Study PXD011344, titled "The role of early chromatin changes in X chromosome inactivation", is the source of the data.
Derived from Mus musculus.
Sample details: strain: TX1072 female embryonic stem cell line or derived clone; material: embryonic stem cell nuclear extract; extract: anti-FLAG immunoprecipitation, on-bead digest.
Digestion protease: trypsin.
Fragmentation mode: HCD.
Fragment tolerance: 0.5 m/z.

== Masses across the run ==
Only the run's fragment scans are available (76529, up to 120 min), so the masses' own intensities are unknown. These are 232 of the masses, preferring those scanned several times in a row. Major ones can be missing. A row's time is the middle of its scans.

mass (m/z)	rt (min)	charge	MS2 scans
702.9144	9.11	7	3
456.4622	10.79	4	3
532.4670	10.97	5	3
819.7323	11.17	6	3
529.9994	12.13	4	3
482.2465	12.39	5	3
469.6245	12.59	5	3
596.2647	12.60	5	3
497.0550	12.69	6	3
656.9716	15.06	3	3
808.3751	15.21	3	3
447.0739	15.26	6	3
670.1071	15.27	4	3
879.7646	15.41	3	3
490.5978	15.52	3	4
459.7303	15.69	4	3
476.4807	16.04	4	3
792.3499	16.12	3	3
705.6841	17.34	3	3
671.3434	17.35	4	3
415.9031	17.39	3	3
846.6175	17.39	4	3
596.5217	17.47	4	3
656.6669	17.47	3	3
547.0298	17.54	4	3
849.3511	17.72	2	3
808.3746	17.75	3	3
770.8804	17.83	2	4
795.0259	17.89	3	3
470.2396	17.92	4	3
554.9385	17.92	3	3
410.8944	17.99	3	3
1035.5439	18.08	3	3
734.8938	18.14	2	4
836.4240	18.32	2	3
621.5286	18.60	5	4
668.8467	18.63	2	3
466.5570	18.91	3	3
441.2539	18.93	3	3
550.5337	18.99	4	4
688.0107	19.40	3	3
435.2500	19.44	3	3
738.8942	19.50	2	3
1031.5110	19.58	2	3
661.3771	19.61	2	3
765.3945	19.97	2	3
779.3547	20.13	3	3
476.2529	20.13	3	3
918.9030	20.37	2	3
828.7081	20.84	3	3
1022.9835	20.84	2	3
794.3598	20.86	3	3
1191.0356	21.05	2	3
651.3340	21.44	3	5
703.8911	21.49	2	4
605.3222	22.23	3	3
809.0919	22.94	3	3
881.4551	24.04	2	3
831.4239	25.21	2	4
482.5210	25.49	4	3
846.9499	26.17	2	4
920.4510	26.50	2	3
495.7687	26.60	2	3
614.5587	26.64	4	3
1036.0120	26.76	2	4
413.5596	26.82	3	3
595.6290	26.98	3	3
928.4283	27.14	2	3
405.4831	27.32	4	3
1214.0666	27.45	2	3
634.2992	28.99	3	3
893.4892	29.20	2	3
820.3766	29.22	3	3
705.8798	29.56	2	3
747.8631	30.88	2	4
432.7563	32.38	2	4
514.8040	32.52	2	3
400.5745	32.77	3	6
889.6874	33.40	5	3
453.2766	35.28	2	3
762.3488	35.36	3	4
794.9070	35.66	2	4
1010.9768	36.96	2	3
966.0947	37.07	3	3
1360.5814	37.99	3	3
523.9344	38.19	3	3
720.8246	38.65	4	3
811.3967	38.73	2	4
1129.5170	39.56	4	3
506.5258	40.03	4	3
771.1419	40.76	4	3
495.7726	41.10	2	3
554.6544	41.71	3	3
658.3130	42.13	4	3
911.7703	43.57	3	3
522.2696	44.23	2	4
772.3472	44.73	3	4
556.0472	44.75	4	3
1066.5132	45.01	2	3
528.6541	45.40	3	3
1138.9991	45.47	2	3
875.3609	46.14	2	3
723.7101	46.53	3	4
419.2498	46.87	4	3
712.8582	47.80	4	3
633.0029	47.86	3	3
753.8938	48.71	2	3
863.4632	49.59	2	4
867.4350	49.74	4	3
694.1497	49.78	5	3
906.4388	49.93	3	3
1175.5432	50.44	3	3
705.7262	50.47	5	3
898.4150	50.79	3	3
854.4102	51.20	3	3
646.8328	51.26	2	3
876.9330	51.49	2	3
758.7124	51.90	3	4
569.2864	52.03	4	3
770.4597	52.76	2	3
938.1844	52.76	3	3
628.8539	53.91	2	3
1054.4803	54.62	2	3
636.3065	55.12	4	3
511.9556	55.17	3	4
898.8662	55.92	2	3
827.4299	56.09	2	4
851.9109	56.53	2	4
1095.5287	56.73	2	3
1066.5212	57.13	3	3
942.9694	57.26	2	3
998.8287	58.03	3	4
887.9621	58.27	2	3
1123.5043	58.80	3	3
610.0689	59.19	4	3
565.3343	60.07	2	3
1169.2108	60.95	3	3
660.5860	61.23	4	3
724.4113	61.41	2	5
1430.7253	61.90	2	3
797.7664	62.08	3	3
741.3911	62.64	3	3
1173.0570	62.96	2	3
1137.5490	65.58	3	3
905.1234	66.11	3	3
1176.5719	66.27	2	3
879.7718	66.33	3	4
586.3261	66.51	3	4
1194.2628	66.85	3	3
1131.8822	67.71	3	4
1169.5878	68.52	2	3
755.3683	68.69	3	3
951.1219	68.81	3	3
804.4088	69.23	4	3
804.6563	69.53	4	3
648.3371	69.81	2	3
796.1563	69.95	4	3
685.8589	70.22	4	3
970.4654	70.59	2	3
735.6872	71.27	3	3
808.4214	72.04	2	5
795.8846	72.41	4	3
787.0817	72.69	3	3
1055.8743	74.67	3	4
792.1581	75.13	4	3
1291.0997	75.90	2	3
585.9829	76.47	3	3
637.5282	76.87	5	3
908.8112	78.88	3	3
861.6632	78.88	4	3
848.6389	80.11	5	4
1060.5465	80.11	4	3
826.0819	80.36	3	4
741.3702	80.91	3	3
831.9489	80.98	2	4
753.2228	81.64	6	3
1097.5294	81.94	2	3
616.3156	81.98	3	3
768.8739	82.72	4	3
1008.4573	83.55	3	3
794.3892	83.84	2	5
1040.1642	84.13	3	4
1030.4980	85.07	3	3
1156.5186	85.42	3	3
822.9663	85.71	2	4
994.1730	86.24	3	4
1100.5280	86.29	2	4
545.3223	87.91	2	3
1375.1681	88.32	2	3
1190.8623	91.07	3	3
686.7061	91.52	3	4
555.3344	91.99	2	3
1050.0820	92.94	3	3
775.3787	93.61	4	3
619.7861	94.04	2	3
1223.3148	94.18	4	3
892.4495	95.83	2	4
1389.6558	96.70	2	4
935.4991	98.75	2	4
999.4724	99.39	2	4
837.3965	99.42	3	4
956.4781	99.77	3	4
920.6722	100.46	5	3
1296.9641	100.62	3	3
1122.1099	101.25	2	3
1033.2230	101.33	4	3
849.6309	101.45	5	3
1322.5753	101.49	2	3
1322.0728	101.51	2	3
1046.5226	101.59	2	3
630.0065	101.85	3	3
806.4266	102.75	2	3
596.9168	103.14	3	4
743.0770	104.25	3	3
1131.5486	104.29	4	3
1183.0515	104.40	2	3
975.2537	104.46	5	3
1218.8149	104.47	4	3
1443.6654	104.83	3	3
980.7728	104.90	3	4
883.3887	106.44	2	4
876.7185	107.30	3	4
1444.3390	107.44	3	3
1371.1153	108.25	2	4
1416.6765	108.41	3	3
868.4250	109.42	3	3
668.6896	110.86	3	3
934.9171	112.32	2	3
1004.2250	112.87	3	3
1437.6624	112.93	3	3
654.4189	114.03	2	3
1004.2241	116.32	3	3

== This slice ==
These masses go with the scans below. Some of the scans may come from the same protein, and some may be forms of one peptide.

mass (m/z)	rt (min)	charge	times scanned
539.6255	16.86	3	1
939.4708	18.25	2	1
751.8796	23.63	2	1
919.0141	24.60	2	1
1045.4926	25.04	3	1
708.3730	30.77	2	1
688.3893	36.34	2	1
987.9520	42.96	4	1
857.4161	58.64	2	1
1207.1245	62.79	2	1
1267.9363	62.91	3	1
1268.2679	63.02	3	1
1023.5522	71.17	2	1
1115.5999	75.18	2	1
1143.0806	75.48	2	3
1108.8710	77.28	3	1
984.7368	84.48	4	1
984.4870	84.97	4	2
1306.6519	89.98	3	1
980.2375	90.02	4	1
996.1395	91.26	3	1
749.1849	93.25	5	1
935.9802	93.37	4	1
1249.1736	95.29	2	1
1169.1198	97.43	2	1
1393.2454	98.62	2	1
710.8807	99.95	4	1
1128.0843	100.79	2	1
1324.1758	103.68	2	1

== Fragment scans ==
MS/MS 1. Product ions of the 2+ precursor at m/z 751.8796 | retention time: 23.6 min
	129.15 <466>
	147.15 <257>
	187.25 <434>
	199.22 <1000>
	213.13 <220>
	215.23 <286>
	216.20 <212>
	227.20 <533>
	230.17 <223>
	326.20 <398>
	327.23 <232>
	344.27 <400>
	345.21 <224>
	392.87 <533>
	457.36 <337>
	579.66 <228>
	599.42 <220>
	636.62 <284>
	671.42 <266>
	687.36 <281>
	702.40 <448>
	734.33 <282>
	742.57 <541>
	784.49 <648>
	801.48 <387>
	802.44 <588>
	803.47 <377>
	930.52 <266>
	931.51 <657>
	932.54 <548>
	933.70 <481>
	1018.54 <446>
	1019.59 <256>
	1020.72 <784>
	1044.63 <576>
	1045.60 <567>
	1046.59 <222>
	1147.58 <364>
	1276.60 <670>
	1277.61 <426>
Fragment assignments: 199.22 is a2; 1276.60 is y12; 931.51 is y9; 742.57 is precursor-H2O 2+; 227.20 is b2; 129.15 is y1-H2O; 702.40 is y7; 1018.54 is y10; 1277.61 is y12 13C; 801.48 is b7; 1147.58 is y11; 147.15 is y1; 1019.59 is y10 13C; 599.42 is y6
ID: IIEESTQCGPQAVK [99%]

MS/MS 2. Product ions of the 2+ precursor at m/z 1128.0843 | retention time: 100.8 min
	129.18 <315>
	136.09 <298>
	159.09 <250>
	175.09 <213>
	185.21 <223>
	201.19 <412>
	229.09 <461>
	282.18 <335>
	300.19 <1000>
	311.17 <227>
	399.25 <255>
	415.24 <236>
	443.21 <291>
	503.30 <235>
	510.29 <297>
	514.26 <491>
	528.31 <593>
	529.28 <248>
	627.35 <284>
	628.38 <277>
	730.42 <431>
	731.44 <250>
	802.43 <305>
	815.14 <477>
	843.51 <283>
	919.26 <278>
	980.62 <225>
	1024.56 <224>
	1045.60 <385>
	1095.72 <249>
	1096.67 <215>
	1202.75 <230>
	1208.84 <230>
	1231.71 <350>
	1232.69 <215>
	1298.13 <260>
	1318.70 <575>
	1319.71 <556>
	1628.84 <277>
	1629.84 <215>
Fragment assignments: 300.19 is b3; 528.31 is b5; 1318.70 is y12; 1319.71 is y12 13C; 514.26 is y10-H2O 2+; 815.14 is y15 2+; 229.09 is b2; 730.42 is y7; 201.19 is a2; 1045.60 is y10; 1231.71 is y11; 282.18 is b3-H2O; 129.18 is y1-H2O; 510.29 is b5-H2O; 627.35 is b6; 843.51 is y8; 1628.84 is y15; 731.44 is y7 13C; 159.09 is imm(W); 529.28 is b5 13C; 503.30 is y4; 1024.56 is b10; 1629.84 is y15 13C; 1232.69 is y11 13C
ID: EVAIDVPNVSWSDIGGLENIK [99%]

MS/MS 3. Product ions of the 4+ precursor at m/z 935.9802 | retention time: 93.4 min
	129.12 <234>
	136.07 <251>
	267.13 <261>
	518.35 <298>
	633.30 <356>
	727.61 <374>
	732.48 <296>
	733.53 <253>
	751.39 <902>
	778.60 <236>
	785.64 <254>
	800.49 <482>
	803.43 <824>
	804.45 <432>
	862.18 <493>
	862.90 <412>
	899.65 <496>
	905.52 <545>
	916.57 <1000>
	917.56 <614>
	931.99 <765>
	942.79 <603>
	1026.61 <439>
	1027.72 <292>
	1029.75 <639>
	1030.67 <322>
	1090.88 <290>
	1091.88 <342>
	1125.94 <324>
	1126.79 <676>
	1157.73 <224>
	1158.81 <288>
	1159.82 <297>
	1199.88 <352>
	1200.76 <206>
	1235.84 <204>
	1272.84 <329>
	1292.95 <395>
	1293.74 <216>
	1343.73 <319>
Fragment assignments: 916.57 is y8; 751.39 is b20 3+; 803.43 is y7; 1029.75 is y19 2+ or y9; 917.56 is y8 13C; 942.79 is b25 3+; 862.18 is b23 3+; 800.49 is b21 3+; 1026.61 is b18 2+; 804.45 is y7 13C; 1292.95 is b23 2+; 727.61 is b19 3+; 633.30 is y5; 1199.88 is b21 2+; 1272.84 is y11; 1125.94 is b20 2+; 1343.73 is y12; 518.35 is y4; 732.48 is y6; 1090.88 is b19 2+; 267.13 is b2; 136.07 is imm(Y); 778.60 is b13 2+; 129.12 is y1-H2O; 1157.73 is y10
ID: HEDFDKAINVQEEKIAALQAFADQLIAVDHYAK [90%]

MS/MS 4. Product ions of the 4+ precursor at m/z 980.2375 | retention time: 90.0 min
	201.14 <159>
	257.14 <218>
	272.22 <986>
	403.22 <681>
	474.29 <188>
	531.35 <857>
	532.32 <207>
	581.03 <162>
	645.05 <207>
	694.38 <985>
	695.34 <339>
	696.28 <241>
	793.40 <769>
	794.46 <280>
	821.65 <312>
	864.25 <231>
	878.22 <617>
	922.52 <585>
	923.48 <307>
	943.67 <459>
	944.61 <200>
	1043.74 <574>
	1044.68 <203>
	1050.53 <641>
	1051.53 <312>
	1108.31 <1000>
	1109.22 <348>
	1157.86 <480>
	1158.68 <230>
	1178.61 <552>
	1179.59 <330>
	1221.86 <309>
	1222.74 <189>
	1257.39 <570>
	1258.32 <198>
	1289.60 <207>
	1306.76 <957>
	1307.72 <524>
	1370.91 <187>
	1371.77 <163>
Fragment assignments: 1108.31 is b20 2+; 272.22 is y2; 694.38 is y6; 1306.76 is y11 or b24 2+; 531.35 is y5; 793.40 is y7; 403.22 is y3; 1050.53 is y9; 878.22 is b16 2+; 922.52 is y8; 1043.74 is b19 2+; 1257.39 is b23 2+; 1178.61 is y10; 1157.86 is b21 2+; 943.67 is b17 2+; 695.34 is y6 13C; 1179.59 is y10 13C; 1051.53 is y9 13C; 821.65 is b15 2+; 1221.86 is b22 2+; 923.48 is y8 13C; 794.46 is y7 13C; 532.32 is y5 13C; 1289.60 is y11-NH3; 474.29 is y4; 1370.91 is b25 2+
ID: LKDINKVAEDLESEGLMAEEVQAVQQQEVYGAMPR [99%]

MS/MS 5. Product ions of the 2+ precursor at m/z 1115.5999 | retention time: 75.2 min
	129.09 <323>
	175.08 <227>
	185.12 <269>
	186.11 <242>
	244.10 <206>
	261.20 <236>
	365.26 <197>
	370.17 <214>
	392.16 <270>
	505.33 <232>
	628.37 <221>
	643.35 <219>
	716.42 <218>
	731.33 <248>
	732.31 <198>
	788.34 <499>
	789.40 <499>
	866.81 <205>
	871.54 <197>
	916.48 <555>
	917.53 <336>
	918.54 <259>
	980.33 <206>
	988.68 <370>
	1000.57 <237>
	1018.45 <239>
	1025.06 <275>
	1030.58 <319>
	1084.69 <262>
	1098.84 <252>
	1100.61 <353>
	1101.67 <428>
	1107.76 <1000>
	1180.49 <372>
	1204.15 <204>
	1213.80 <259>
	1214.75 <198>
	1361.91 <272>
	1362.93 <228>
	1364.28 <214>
Fragment assignments: 916.48 is y8; 788.34 is y7; 1100.61 is y10; 917.53 is y8 13C; 129.09 is y1-H2O; 392.16 is y3; 185.12 is b2; 1213.80 is y11; 731.33 is y6; 1000.57 is b10-NH3; 261.20 is y2; 505.33 is y4; 643.35 is b7; 370.17 is b4; 244.10 is y2-NH3; 866.81 is y16 2+; 1214.75 is y11 13C
ID: ALANESGLNFLAIKGPELMNK [99%]

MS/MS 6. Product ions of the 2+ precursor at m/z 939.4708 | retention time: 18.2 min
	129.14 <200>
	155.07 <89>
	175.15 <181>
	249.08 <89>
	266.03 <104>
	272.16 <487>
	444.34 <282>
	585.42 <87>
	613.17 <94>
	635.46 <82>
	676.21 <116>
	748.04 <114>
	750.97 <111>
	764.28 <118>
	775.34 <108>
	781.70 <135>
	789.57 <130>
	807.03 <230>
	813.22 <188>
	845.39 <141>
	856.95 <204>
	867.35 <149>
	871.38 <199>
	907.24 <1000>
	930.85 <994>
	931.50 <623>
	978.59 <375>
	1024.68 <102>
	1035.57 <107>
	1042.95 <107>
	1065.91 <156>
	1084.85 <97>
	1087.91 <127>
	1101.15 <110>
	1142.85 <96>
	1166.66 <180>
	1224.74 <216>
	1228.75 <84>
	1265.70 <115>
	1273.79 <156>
Fragment assignments: 930.85 is precursor-H2O 2+; 444.34 is y3; 807.03 is y14 2+; 175.15 is y1; 1265.70 is y11; 1035.57 is a9; 266.03 is b2; 613.17 is b5; 249.08 is b2-NH3
ID: HQAFEAELHANADRIR [90%]

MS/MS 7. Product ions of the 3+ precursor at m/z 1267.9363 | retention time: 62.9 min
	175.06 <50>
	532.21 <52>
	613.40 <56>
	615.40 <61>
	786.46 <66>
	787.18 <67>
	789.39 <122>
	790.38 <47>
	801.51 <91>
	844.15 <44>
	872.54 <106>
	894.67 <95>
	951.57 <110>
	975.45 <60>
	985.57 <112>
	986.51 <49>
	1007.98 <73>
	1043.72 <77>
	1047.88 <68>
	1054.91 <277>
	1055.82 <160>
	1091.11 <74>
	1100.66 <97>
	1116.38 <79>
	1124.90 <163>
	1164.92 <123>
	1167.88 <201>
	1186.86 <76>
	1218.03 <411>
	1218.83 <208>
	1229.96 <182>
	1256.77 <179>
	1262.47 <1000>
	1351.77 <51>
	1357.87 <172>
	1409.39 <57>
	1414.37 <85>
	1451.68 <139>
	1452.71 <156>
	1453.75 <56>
Fragment assignments: 1229.96 is y32 3+; 1357.87 is y24 2+; 1124.90 is y29 3+; 1164.92 is y21 2+; 789.39 is b7; 985.57 is y9; 872.54 is y8; 1100.66 is y10; 894.67 is y16 2+ or b15 2+; 801.51 is y7; 1414.37 is y25 2+; 1116.38 is b19 2+; 1043.72 is y19 2+; 1091.11 is y28 3+; 786.46 is y14 2+; 615.40 is y5; 975.45 is b8; 1409.39 is b24 2+; 532.21 is b5; 1351.77 is b23 2+; 175.06 is y1; 986.51 is y9 13C; 790.38 is b7 13C; 844.15 is y15 2+
ID: DADETKEWIEEKNQALNTDNYGHDLASVQALQR [99%]

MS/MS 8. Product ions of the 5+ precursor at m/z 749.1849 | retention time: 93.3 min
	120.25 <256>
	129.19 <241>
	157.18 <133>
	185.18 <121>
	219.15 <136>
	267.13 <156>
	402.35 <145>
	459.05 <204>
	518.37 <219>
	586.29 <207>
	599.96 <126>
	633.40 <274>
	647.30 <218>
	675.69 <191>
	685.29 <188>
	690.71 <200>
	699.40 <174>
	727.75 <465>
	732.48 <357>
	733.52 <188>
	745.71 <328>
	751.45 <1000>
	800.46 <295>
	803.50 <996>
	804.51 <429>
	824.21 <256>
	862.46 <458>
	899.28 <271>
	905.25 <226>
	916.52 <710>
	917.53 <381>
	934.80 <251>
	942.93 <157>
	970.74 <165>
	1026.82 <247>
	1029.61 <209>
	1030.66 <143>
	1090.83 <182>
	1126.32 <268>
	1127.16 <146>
Fragment assignments: 751.45 is b20 3+; 803.50 is y7; 916.52 is y8; 727.75 is b19 3+; 862.46 is b23 3+; 804.51 is y7 13C; 917.53 is y8 13C; 732.48 is y6; 745.71 is precursor-H2O 5+; 800.46 is b21 3+; 633.40 is y5; 1126.32 is b20 2+; 120.25 is imm(F); 824.21 is b22 3+; 934.80 is b16 2+; 1026.82 is b18 2+; 129.19 is y1-H2O; 905.25 is b24 3+; 518.37 is y4; 647.30 is b17 3+; 1029.61 is y9; 459.05 is y8 2+; 733.52 is y6 13C; 1090.83 is b19 2+; 942.93 is b25 3+; 267.13 is b2; 402.35 is y7 2+; 1030.66 is y9 13C
ID: HEDFDKAINVQEEKIAALQAFADQLIAVDHYAK isolated at M+1 [75%] or HEDFDKAIN[+0.9840]VQEEKIAALQAFADQLIAVDHYAK [5%] or HEDFDKAINVQ[+0.9840]EEKIAALQAFADQLIAVDHYAK [5%]

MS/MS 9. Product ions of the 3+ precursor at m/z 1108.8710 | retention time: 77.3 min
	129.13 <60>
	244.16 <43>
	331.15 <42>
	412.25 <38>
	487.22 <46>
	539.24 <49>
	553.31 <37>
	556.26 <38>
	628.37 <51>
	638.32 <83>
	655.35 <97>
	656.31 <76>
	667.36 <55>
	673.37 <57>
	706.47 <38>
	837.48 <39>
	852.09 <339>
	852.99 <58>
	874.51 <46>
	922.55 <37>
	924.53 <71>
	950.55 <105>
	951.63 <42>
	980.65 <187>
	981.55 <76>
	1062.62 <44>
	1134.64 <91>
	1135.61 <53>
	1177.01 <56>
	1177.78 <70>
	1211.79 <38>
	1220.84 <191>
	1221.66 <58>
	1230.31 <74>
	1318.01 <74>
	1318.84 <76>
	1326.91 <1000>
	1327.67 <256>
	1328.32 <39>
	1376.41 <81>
Fragment assignments: 1326.91 is y24 2+; 852.09 is y15 2+; 1220.84 is y22 2+; 655.35 is b7-H2O; 1134.64 is y10; 1376.41 is y25 2+; 924.53 is y8; 673.37 is b7; 1177.01 is y21 2+; 667.36 is y5; 487.22 is b5; 244.16 is b3; 837.48 is y7; 556.26 is b6-H2O; 1211.79 is y22-H2O 2+; 553.31 is y4
ID: GVSNESVPDSPARTPQPPEMNPLSAVNMFQK [90%]

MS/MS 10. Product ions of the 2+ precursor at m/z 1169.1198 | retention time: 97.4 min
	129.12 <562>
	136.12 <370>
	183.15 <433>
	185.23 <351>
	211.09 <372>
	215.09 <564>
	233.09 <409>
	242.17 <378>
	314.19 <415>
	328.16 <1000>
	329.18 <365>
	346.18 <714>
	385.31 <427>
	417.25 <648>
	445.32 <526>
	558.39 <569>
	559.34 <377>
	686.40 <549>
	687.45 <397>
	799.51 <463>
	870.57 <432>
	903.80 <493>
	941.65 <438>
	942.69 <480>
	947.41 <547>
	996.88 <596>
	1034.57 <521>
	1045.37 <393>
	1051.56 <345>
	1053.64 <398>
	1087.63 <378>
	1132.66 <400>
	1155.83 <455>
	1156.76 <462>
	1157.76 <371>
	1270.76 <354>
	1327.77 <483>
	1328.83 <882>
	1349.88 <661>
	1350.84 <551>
Fragment assignments: 328.16 is b3-H2O; 346.18 is b3; 417.25 is a4; 558.39 is y5; 215.09 is b2-H2O; 129.12 is y1-H2O; 686.40 is y6; 445.32 is b4; 1327.77 is y13; 799.51 is y7; 1155.83 is y11; 941.65 is y9; 870.57 is y8; 233.09 is b2; 136.12 is imm(Y); 1270.76 is y12
ID: MTLVASEDYGDTLAAIQGLLKK [99%]

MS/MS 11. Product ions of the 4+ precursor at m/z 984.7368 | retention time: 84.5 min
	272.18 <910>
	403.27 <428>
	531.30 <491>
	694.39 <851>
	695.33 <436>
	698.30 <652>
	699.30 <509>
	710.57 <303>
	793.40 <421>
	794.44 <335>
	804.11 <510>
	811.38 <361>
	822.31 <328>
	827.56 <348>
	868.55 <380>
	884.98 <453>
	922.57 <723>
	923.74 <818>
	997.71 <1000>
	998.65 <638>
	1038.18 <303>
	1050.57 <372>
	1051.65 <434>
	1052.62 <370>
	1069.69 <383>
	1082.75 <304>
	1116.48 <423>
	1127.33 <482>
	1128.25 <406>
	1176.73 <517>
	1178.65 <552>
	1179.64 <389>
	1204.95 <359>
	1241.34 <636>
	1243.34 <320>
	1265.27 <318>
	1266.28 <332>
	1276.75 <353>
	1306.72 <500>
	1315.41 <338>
Fragment assignments: 272.18 is y2; 694.39 is y6; 922.57 is y8; 1178.65 is y10; 1306.72 is y11; 531.30 is y5; 695.33 is y6 13C; 1051.65 is b19 2+; 403.27 is y3; 1116.48 is b20 2+; 793.40 is y7; 1179.64 is y10 13C; 1050.57 is y9; 1265.27 is b23 2+
ID: LKDINKVAEDLESEGLM[+15.9949]AEEVQAVQQQEVYGAMPR isolated at M+2 [65%] or LKDIN[+0.9840]KVAEDLESEGLM[+15.9949]AEEVQAVQQQEVYGAMPR isolated at M+1 [20%]

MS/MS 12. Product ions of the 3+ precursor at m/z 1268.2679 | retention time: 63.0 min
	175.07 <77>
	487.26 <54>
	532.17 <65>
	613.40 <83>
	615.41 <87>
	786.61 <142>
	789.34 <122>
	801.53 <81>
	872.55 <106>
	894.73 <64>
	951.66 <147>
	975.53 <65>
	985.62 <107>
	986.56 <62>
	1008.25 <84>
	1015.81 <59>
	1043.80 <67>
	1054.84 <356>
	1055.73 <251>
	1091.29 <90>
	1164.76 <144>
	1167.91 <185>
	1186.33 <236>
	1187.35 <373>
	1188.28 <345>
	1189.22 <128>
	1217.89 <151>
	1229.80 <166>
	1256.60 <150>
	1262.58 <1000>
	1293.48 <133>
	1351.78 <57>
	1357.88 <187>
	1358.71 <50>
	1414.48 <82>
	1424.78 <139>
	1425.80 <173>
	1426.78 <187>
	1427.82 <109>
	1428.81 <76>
Fragment assignments: 1357.88 is y24 2+; 1229.80 is y32 3+; 951.66 is y17 2+; 1164.76 is y21 2+; 786.61 is y14 2+; 1293.48 is y23 2+; 789.34 is b7; 985.62 is y9; 872.55 is y8; 1091.29 is y28 3+; 615.41 is y5; 1008.25 is y18 2+ or b17 2+; 1414.48 is y25 2+; 801.53 is y7; 175.07 is y1; 1043.80 is y19 2+; 532.17 is b5; 975.53 is b8; 986.56 is y9 13C; 1351.78 is b23 2+; 487.26 is y4
ID: DADETKEWIEEKNQALNTDNYGHDLASVQALQR isolated at M+1 [55%] or DADETKEWIEEKNQALN[+0.9840]TDNYGHDLASVQALQR [10%] or DADETKEWIEEKN[+0.9840]QALNTDNYGHDLASVQALQR [10%] or DADETKEWIEEKNQ[+0.9840]ALNTDNYGHDLASVQALQR [10%]

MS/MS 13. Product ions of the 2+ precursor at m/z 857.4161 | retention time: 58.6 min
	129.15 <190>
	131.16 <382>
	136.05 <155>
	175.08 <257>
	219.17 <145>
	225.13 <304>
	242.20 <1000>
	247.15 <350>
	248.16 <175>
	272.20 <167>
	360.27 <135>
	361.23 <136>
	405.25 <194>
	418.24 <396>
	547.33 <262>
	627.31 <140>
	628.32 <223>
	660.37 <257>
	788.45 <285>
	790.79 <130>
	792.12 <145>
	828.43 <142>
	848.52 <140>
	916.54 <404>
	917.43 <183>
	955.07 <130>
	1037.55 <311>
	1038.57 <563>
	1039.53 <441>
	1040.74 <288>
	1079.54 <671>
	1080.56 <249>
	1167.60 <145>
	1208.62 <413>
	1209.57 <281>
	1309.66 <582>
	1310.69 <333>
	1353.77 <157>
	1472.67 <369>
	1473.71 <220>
Fragment assignments: 242.20 is b2; 1079.54 is y8; 1309.66 is y10; 1208.62 is y9; 916.54 is y7; 418.24 is y3; 1472.67 is y11; 1310.69 is y10 13C; 225.13 is b2-NH3; 788.45 is y6; 1209.57 is y9 13C; 547.33 is y4; 175.08 is y1; 660.37 is y5; 1080.56 is y8 13C; 1473.71 is y11 13C; 405.25 is b3; 917.43 is y7 13C; 1353.77 is b11; 136.05 is imm(Y); 1167.60 is b9; 792.12 is y12-H2O 2+; 848.52 is precursor-H2O 2+; 361.23 is y2
ID: LQYTEYQQLEGWR [99%]

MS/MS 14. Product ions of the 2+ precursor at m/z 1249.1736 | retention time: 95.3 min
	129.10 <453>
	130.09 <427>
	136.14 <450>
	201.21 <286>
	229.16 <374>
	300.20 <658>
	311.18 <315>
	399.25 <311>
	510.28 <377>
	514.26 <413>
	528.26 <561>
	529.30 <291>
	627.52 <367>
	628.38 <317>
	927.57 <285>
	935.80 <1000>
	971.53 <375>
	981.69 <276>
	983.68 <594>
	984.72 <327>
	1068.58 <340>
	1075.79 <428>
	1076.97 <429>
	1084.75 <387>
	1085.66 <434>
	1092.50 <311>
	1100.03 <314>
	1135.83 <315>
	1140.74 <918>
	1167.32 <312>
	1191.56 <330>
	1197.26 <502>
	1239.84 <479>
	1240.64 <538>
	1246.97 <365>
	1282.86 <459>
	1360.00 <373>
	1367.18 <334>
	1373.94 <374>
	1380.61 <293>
Fragment assignments: 935.80 is y17 2+; 300.20 is b3; 528.26 is b5; 1239.84 is precursor-H2O 2+; 129.10 is y1-H2O; 1084.75 is y10; 510.28 is b5-H2O; 971.53 is y9; 229.16 is b2; 201.21 is a2
ID: EVAIDVPNVSWSDIGGLENIKLK isolated at M+1 [90%]

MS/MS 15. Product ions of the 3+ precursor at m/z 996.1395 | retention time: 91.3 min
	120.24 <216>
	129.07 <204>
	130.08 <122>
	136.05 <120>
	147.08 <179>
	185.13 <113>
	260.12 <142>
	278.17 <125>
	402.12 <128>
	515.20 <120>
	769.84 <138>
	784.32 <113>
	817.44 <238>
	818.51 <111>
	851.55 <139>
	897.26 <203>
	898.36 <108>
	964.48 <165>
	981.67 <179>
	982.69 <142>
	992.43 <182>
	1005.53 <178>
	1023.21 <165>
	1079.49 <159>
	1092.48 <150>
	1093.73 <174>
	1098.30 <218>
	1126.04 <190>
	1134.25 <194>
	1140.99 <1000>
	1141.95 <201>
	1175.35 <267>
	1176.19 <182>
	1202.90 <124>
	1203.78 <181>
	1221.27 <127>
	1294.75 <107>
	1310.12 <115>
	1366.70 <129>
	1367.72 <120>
Fragment assignments: none made
ID: unknown

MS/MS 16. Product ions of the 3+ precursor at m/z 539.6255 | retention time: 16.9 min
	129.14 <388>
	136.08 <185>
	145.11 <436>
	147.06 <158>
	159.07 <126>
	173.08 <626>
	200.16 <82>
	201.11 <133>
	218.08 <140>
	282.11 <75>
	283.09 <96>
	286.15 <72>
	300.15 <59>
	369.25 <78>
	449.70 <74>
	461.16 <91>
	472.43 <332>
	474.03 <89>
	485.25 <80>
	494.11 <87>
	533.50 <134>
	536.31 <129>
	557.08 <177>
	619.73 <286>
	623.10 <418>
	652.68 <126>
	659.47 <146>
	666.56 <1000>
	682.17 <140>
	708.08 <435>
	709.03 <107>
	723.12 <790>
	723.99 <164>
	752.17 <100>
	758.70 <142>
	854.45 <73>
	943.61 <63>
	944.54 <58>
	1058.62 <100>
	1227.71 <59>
Fragment assignments: 666.56 is y13 2+; 723.12 is y14 2+; 173.08 is b2; 145.11 is a2; 623.10 is y12 2+; 129.14 is y1-H2O; 472.43 is y9 2+; 147.06 is y1; 758.70 is y15 2+; 218.08 is y2; 201.11 is y2-NH3; 159.07 is y3 2+; 1058.62 is y10; 200.16 is y2-H2O; 854.45 is y8-H2O; 286.15 is b3; 943.61 is y9; 1227.71 is y12-NH3; 300.15 is y3-NH3
ID: TALSSVDAAQREAVAK [99%]

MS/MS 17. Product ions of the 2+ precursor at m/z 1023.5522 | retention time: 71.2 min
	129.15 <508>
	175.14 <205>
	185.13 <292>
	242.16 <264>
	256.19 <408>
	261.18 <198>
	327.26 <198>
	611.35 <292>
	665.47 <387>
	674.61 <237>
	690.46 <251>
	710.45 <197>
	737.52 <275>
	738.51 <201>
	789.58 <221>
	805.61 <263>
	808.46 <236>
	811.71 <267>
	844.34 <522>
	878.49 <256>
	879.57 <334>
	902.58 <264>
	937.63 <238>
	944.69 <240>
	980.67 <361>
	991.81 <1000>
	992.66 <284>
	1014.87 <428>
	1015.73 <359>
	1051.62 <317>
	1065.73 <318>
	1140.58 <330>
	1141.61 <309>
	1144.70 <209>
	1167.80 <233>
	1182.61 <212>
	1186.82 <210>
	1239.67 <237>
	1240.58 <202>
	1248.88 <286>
Fragment assignments: 129.15 is y1-H2O; 1014.87 is precursor-H2O 2+; 256.19 is b3; 665.47 is b7-H2O; 185.13 is b2; 737.52 is y12-H2O 2+; 902.58 is y8; 690.46 is y6; 1239.67 is b11-H2O; 789.58 is y7; 1144.70 is b10; 1240.58 is b11-H2O 13C
ID: LAALADQWQFLVQKSAEK [90%]

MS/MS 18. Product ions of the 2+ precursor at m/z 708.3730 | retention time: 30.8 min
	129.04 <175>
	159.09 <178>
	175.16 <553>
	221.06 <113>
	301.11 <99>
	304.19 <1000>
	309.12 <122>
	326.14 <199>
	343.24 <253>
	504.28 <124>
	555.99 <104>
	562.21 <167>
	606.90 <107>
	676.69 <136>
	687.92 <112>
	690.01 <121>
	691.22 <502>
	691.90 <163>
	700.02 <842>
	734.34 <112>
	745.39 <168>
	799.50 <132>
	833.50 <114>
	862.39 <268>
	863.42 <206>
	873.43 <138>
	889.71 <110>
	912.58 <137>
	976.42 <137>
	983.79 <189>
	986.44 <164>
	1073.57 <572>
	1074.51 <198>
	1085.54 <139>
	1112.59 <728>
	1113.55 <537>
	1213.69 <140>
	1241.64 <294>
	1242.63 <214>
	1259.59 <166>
Fragment assignments: 304.19 is y2; 1112.59 is b9; 1073.57 is y9; 175.16 is y1; 1113.55 is b9 13C; 1241.64 is b10; 343.24 is b2; 1242.63 is b10 13C; 326.14 is b2-NH3; 1074.51 is y9 13C; 745.39 is y6; 986.44 is y8; 1213.69 is a10; 873.43 is y7; 912.58 is b7; 799.50 is b6; 504.28 is y4; 309.12 is y5 2+
ID: WRSLQQLAEER [99%]

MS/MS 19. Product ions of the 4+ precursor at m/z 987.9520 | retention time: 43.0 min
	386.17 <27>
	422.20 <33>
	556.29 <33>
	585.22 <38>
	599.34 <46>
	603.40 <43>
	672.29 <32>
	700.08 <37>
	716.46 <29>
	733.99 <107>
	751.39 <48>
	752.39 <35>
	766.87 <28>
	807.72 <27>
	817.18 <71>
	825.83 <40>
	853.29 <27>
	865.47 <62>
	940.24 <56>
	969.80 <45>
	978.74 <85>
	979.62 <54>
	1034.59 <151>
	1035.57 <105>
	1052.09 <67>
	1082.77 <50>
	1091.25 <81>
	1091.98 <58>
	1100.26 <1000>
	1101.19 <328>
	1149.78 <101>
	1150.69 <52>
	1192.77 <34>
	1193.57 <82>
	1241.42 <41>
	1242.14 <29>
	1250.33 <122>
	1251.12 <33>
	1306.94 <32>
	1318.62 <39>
Fragment assignments: 1100.26 is y21 2+; 1034.59 is b12; 1250.33 is y24 2+; 733.99 is y21 3+; 1035.57 is b12 13C; 1149.78 is y22 2+; 1091.25 is y21-H2O 2+; 865.47 is y8; 751.39 is y7; 603.40 is b8; 1318.62 is b16-H2O; 1192.77 is b14; 422.20 is y4; 672.29 is b9-H2O; 1306.94 is y25 2+; 386.17 is b5-H2O
ID: AGTSSAGASGWTSAGSLNSVPTNSAQQGHNSPDNPMTSSTK isolated at M+1 [90%]

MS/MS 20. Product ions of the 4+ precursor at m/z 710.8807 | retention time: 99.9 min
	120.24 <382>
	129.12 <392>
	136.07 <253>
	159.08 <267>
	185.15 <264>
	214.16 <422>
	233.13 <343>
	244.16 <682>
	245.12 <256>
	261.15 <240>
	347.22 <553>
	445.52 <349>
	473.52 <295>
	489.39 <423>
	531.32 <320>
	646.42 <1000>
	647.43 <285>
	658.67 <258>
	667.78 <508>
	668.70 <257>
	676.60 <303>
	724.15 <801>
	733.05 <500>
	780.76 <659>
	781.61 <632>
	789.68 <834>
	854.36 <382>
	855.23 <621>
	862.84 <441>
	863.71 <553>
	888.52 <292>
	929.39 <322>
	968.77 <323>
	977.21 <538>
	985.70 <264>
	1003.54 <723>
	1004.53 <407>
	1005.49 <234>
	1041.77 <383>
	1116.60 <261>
Fragment assignments: 646.42 is y6; 789.68 is b14 2+; 1003.54 is y9; 244.16 is y2; 347.22 is y3; 977.21 is b17 2+; 733.05 is b13 2+; 862.84 is b15 2+; 214.16 is a2; 1004.53 is y9 13C; 129.12 is y1-H2O; 1041.77 is b18 2+; 120.24 is imm(F); 531.32 is y5; 676.60 is b12 2+; 888.52 is y8; 647.43 is y6 13C; 985.70 is y9-H2O; 1116.60 is y10
ID: QIFAEATLRHPSIIFIDELDALCPK [90%]

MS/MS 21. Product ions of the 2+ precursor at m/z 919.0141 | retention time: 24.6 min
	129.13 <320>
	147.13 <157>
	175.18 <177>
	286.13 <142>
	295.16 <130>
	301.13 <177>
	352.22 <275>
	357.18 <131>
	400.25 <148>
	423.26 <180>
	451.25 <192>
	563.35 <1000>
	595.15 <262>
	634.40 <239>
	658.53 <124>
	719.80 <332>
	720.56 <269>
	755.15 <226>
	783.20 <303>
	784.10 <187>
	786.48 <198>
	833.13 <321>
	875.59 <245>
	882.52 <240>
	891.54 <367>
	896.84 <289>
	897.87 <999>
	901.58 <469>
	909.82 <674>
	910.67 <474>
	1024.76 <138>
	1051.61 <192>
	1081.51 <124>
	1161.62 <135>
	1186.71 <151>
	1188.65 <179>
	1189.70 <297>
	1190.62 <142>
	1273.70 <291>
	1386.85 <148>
Fragment assignments: 909.82 is precursor-H2O 2+; 129.13 is y1-H2O; 1273.70 is y12; 352.22 is b3; 786.48 is y7; 451.25 is b4; 1051.61 is b10; 423.26 is a4; 147.13 is y1; 1186.71 is y11; 1386.85 is y13; 295.16 is b2
ID: FFGVISSGKKPVNETVK [90%]

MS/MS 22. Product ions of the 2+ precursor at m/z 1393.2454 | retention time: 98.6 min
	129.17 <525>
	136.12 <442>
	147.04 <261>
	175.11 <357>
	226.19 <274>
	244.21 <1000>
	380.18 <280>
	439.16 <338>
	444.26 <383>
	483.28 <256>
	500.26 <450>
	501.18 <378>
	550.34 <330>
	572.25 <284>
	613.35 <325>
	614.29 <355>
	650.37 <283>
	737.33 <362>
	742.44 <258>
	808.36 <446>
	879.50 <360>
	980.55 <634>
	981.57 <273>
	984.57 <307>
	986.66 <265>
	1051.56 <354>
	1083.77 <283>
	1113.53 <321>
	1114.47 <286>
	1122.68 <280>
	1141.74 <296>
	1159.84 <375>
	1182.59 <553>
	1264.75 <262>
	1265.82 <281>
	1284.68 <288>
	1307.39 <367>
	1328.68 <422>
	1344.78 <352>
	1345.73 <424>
Fragment assignments: 244.21 is y2; 129.17 is y1-H2O; 500.26 is b4; 444.26 is y4; 1344.78 is y13; 613.35 is b5; 1113.53 is b9; 984.57 is b8; 1114.47 is b9 13C; 226.19 is y2-H2O; 147.04 is y1; 742.44 is b6; 483.28 is b4-NH3
ID: LEKEIELEETLLNASGLEESISIPK isolated at M+1 [90%]

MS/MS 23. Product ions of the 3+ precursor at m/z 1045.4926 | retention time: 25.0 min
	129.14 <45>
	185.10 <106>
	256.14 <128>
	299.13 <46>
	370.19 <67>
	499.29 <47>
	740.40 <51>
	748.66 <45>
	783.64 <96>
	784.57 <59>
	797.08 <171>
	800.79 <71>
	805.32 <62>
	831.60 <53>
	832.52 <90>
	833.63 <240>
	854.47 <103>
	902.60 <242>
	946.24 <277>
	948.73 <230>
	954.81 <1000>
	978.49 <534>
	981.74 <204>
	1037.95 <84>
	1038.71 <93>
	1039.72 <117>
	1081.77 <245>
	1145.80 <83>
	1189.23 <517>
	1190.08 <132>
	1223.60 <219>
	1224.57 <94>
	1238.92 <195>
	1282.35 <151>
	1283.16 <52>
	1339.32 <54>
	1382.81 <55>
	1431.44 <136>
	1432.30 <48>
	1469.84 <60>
Fragment assignments: 954.81 is y29 3+; 978.49 is y30 3+; 1189.23 is y24 2+; 946.24 is y19 2+; 1081.77 is y22 2+; 902.60 is y18 2+; 1223.60 is y12; 981.74 is y20 2+; 1238.92 is y25 2+; 797.08 is y16 2+; 1282.35 is y26 2+; 1431.44 is y29 2+; 256.14 is b3-H2O; 185.10 is b2-H2O; 1224.57 is y12 13C; 1037.95 is y21 2+; 1145.80 is y23 2+; 370.19 is y7 2+; 1382.81 is y28 2+; 1339.32 is y27 2+; 740.40 is b8-H2O; 748.66 is y15 2+
ID: TTAPSNSVSQSLASPNPGSKPSTAQCASESSR [99%]

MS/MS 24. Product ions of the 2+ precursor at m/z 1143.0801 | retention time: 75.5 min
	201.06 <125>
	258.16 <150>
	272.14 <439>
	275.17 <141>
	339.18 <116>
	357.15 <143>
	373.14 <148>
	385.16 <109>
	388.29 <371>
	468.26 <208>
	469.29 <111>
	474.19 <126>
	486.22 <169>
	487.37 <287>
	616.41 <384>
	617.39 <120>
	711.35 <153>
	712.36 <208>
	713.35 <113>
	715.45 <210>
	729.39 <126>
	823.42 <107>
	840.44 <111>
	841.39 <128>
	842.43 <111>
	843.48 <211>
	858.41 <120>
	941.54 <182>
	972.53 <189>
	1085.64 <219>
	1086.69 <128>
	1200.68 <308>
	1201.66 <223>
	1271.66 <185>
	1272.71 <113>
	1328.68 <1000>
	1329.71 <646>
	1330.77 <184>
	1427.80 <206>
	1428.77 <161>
Fragment assignments: 1328.68 is y12; 1329.71 is y12 13C; 272.14 is b3; 616.41 is y5; 388.29 is y3; 1200.68 is y10; 487.37 is y4; 1201.66 is y10 13C; 1085.64 is y9; 843.48 is y7; 715.45 is y6; 468.26 is b5-H2O; 712.36 is b7-NH3; 1427.80 is y13; 972.53 is y8; 1271.66 is y11; 486.22 is b5; 1428.77 is y13 13C; 711.35 is b7-H2O; 258.16 is y2-NH3; 357.15 is a4; 275.17 is y2; 1086.69 is y9 13C; 841.39 is b8-NH3; 729.39 is b7; 201.06 is b2; 617.39 is y5 13C; 858.41 is b8; 1272.71 is y11 13C; 713.35 is b7-NH3 13C; 840.44 is b8-H2O; 385.16 is b4
ID: EAALTNEEVGADLEQVEVLQK [99%]

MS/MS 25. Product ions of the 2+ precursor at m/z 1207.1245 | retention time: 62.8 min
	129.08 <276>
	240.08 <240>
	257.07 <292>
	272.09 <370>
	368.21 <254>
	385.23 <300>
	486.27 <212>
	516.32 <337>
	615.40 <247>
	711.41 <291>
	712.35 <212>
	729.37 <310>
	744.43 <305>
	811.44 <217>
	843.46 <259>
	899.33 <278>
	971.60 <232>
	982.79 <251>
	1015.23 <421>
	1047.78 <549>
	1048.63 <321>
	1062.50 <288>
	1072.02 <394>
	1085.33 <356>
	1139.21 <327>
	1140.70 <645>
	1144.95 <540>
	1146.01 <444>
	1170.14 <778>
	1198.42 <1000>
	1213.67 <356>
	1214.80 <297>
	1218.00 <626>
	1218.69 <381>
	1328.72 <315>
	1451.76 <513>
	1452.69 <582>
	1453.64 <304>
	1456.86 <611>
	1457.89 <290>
Compared with scan 24, this peptide measures about 128.09 Da heavier. The peaks in common include that scan's b3, b4, b5 and b7. Moved by the same mass: that scan's y3 to 516.32 (y4 here), y4 to 615.40 (y5 here), y5 to 744.43 (y6 here), y6 to 843.46 (y7 here), y7 to 971.60 (y8 here).
Fragment assignments: 1198.42 is precursor-H2O 2+; 1456.86 is y13; 1015.23 is y18 2+; 1072.02 is y19 2+; 272.09 is b3; 1213.67 is y10; 516.32 is y4; 1328.72 is y11; 729.37 is b7; 744.43 is y6; 385.23 is b4; 1214.80 is y10 13C; 257.07 is y2-H2O; 711.41 is b7-H2O; 1457.89 is y13 13C; 1062.50 is y19-H2O 2+; 129.08 is y1-H2O; 843.46 is y7; 368.21 is b4-NH3; 615.40 is y5; 971.60 is y8; 486.27 is b5
ID: EAALTNEEVGADLEQVEVLQKK [99%]

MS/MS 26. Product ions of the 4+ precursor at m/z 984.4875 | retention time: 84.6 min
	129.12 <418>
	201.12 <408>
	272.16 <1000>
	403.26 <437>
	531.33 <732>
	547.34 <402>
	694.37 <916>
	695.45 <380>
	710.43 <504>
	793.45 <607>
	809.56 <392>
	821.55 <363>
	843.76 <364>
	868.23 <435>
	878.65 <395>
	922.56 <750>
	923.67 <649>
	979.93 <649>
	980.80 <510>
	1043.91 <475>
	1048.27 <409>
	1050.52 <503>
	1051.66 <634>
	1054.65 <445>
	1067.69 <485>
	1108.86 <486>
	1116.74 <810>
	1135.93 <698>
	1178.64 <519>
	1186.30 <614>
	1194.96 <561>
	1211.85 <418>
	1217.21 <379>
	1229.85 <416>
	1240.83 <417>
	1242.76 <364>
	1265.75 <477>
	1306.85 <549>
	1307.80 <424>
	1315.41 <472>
Fragment assignments: 272.16 is y2; 694.37 is y6; 922.56 is y8; 531.33 is y5; 979.93 is precursor-H2O 4+; 1051.66 is b19 2+; 793.45 is y7; 1306.85 is y11; 1178.64 is y10; 1050.52 is y9; 403.26 is y3; 1307.80 is y11 13C; 1229.85 is b22 2+; 695.45 is y6 13C; 821.55 is b15 2+
ID: LKDINKVAEDLESEGLM[+15.9949]AEEVQAVQQQEVYGAMPR isolated at M+1 [80%]

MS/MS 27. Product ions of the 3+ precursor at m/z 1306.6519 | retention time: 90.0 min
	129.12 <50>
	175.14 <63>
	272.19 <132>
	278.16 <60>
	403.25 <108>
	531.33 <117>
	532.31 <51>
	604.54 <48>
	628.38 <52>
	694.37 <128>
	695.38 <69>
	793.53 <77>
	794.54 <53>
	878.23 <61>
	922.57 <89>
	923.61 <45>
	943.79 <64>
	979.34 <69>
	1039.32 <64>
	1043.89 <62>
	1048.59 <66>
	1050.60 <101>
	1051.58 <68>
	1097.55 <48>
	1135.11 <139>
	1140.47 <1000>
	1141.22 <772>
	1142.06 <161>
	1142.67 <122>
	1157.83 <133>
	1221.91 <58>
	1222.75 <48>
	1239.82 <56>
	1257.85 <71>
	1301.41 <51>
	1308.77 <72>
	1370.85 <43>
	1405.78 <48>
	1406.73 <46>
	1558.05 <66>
The same neutral mass as scan 4, in a different charge state and at about the same time. The peaks in common include that scan's b21 2+, b25 2+, y2, y3, y5, y6, y8 and y9.
Fragment assignments: 1157.83 is b21 2+; 272.19 is y2; 694.37 is y6; 531.33 is y5; 403.25 is y3; 1050.60 is y9; 922.57 is y8; 979.34 is b18 2+; 1051.58 is y9 13C; 943.79 is b17 2+; 175.14 is y1; 878.23 is b16 2+; 1239.82 is b11; 532.31 is y5 13C; 1405.78 is y12; 1406.73 is y12 13C; 923.61 is y8 13C; 1370.85 is b25 2+
ID: LKDINKVAEDLESEGLMAEEVQAVQQQEVYGAMPR [98%]

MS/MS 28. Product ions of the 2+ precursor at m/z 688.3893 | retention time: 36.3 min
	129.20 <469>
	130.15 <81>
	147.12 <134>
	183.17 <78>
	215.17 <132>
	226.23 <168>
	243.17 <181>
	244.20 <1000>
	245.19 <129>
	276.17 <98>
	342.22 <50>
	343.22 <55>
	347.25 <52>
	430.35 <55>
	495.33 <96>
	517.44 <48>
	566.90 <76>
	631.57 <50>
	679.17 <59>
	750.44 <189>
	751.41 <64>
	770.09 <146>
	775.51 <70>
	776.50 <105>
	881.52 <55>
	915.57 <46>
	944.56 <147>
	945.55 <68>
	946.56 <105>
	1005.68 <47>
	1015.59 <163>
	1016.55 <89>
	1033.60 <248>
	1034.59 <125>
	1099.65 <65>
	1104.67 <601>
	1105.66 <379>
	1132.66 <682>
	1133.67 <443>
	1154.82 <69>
Fragment assignments: 244.20 is y2; 1132.66 is b11; 1104.67 is a11; 129.20 is y1-H2O; 1133.67 is b11 13C; 1033.60 is b10; 750.44 is b7; 226.23 is b2 or y2-H2O; 1015.59 is b10-H2O; 147.12 is y1; 1034.59 is b10 13C; 946.56 is b9; 495.33 is b4; 751.41 is b7 13C; 430.35 is y4; 881.52 is y9; 343.22 is y3; 517.44 is b10 2+; 1005.68 is a10
ID: [-17.0265]-QNLRPGTPVSVPK [99%]

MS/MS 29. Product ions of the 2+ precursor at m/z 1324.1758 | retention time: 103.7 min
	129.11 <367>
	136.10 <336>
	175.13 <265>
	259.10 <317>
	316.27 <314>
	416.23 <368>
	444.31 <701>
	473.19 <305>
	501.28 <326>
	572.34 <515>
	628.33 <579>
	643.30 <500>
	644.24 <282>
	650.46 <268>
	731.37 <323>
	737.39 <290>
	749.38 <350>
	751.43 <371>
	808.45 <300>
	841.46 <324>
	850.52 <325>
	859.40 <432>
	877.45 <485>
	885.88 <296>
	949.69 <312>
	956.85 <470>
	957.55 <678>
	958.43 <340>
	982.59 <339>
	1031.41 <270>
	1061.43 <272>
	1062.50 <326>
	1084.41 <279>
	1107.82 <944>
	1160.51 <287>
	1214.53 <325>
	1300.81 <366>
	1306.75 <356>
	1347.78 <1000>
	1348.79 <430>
Fragment assignments: 1347.78 is y12; 1107.82 is y21 2+; 957.55 is b10-NH3; 877.45 is b9; 859.40 is b9-H2O; 1348.79 is y12 13C; 751.43 is y6; 416.23 is b5-H2O; 129.11 is y1-H2O; 749.38 is b8; 958.43 is b10-NH3 13C; 850.52 is y7; 731.37 is b8-H2O; 949.69 is y8; 885.88 is y17 2+; 1061.43 is b11; 650.46 is y5
ID: SGTSTPFAQPSPAAPGMLVVTNFLEK [90%]

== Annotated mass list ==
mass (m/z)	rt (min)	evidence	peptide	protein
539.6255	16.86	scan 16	TALSSVDAAQREAVAK	Polr1a
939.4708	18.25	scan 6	HQAFEAELHANADRIR	Sptan1
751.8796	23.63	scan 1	IIEESTQCGPQAVK	Polr1a
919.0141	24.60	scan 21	FFGVISSGKKPVNETVK	Rfc1
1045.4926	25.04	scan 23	TTAPSNSVSQSLASPNPGSKPSTAQCASESSR	Gas2l3
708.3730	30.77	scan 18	WRSLQQLAEER	Sptan1
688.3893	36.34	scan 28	[-17.0265]-QNLRPGTPVSVPK	Gas2l3
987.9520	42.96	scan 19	AGTSSAGASGWTSAGSLNSVPTNSAQQGHNSPDNPMTSSTK isolated at M+1	-
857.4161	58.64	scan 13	LQYTEYQQLEGWR	Tfcp2l1
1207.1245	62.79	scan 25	EAALTNEEVGADLEQVEVLQKK	Sptan1
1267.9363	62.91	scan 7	DADETKEWIEEKNQALNTDNYGHDLASVQALQR	Sptan1
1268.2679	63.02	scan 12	DADETKEWIEEKNQALNTDNYGHDLASVQALQR isolated at M+1 (uncertain)	Sptan1, if the peptide is right
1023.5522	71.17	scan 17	LAALADQWQFLVQKSAEK	Sptan1
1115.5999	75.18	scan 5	ALANESGLNFLAIKGPELMNK	Afg2a
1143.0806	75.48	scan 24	EAALTNEEVGADLEQVEVLQK	Sptan1
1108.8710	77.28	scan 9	GVSNESVPDSPARTPQPPEMNPLSAVNMFQK	a variant or close relative of Gas2l3
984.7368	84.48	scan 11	LKDINKVAEDLESEGLM[+15.9949]AEEVQAVQQQEVYGAMPR isolated at M+2 (uncertain)	Sptan1
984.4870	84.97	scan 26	LKDINKVAEDLESEGLM[+15.9949]AEEVQAVQQQEVYGAMPR isolated at M+1 (uncertain)	Sptan1, if the peptide is right
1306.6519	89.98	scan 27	LKDINKVAEDLESEGLMAEEVQAVQQQEVYGAMPR	Sptan1
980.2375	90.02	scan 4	LKDINKVAEDLESEGLMAEEVQAVQQQEVYGAMPR	Sptan1
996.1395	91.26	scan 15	unlabelled	-
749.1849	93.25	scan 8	HEDFDKAINVQEEKIAALQAFADQLIAVDHYAK isolated at M+1 (modification uncertain)	Sptan1
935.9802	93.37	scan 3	HEDFDKAINVQEEKIAALQAFADQLIAVDHYAK	Sptan1
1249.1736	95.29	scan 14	EVAIDVPNVSWSDIGGLENIKLK isolated at M+1	Afg2a
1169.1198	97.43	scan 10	MTLVASEDYGDTLAAIQGLLKK	Sptan1
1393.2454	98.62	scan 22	LEKEIELEETLLNASGLEESISIPK isolated at M+1	Gas2l3
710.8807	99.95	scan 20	QIFAEATLRHPSIIFIDELDALCPK	Afg2a
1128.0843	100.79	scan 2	EVAIDVPNVSWSDIGGLENIK	Afg2a
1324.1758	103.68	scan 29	SGTSTPFAQPSPAAPGMLVVTNFLEK	Afg2a

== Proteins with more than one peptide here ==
- Scans 1 and 16: 2 peptides of DNA-directed RNA polymerase I subunit RPA1 (Polr1a, O35134). These scans cover residues 512-527 and 822-835 of its 1717 residues.
- Scans 2, 5, 14, 20 and 29: 5 peptides of ATPase family gene 2 protein homolog A (Afg2a, Q3UMC0). These scans cover residues 28-53, 437-461, 616-638 and 680-700 of its 893 residues.
- Scans 3, 4, 6, 7, 8, 10, 11, 17, 18, 24, 25 and 27: 9 peptides of Spectrin alpha chain, non-erythrocytic 1 (Sptan1, P16546). These scans cover residues 1111-1132, 1147-1181, 1215-1225, 1241-1273, 1487-1519, 1592-1607, 1633-1650 and 1890-1911 of its 2472 residues. Scans 12 and 26 may belong here too.
- Scans 9, 22, 23 and 28: 4 peptides of GAS2-like protein 3 (Gas2l3, Q3UWW6) or of its close relatives.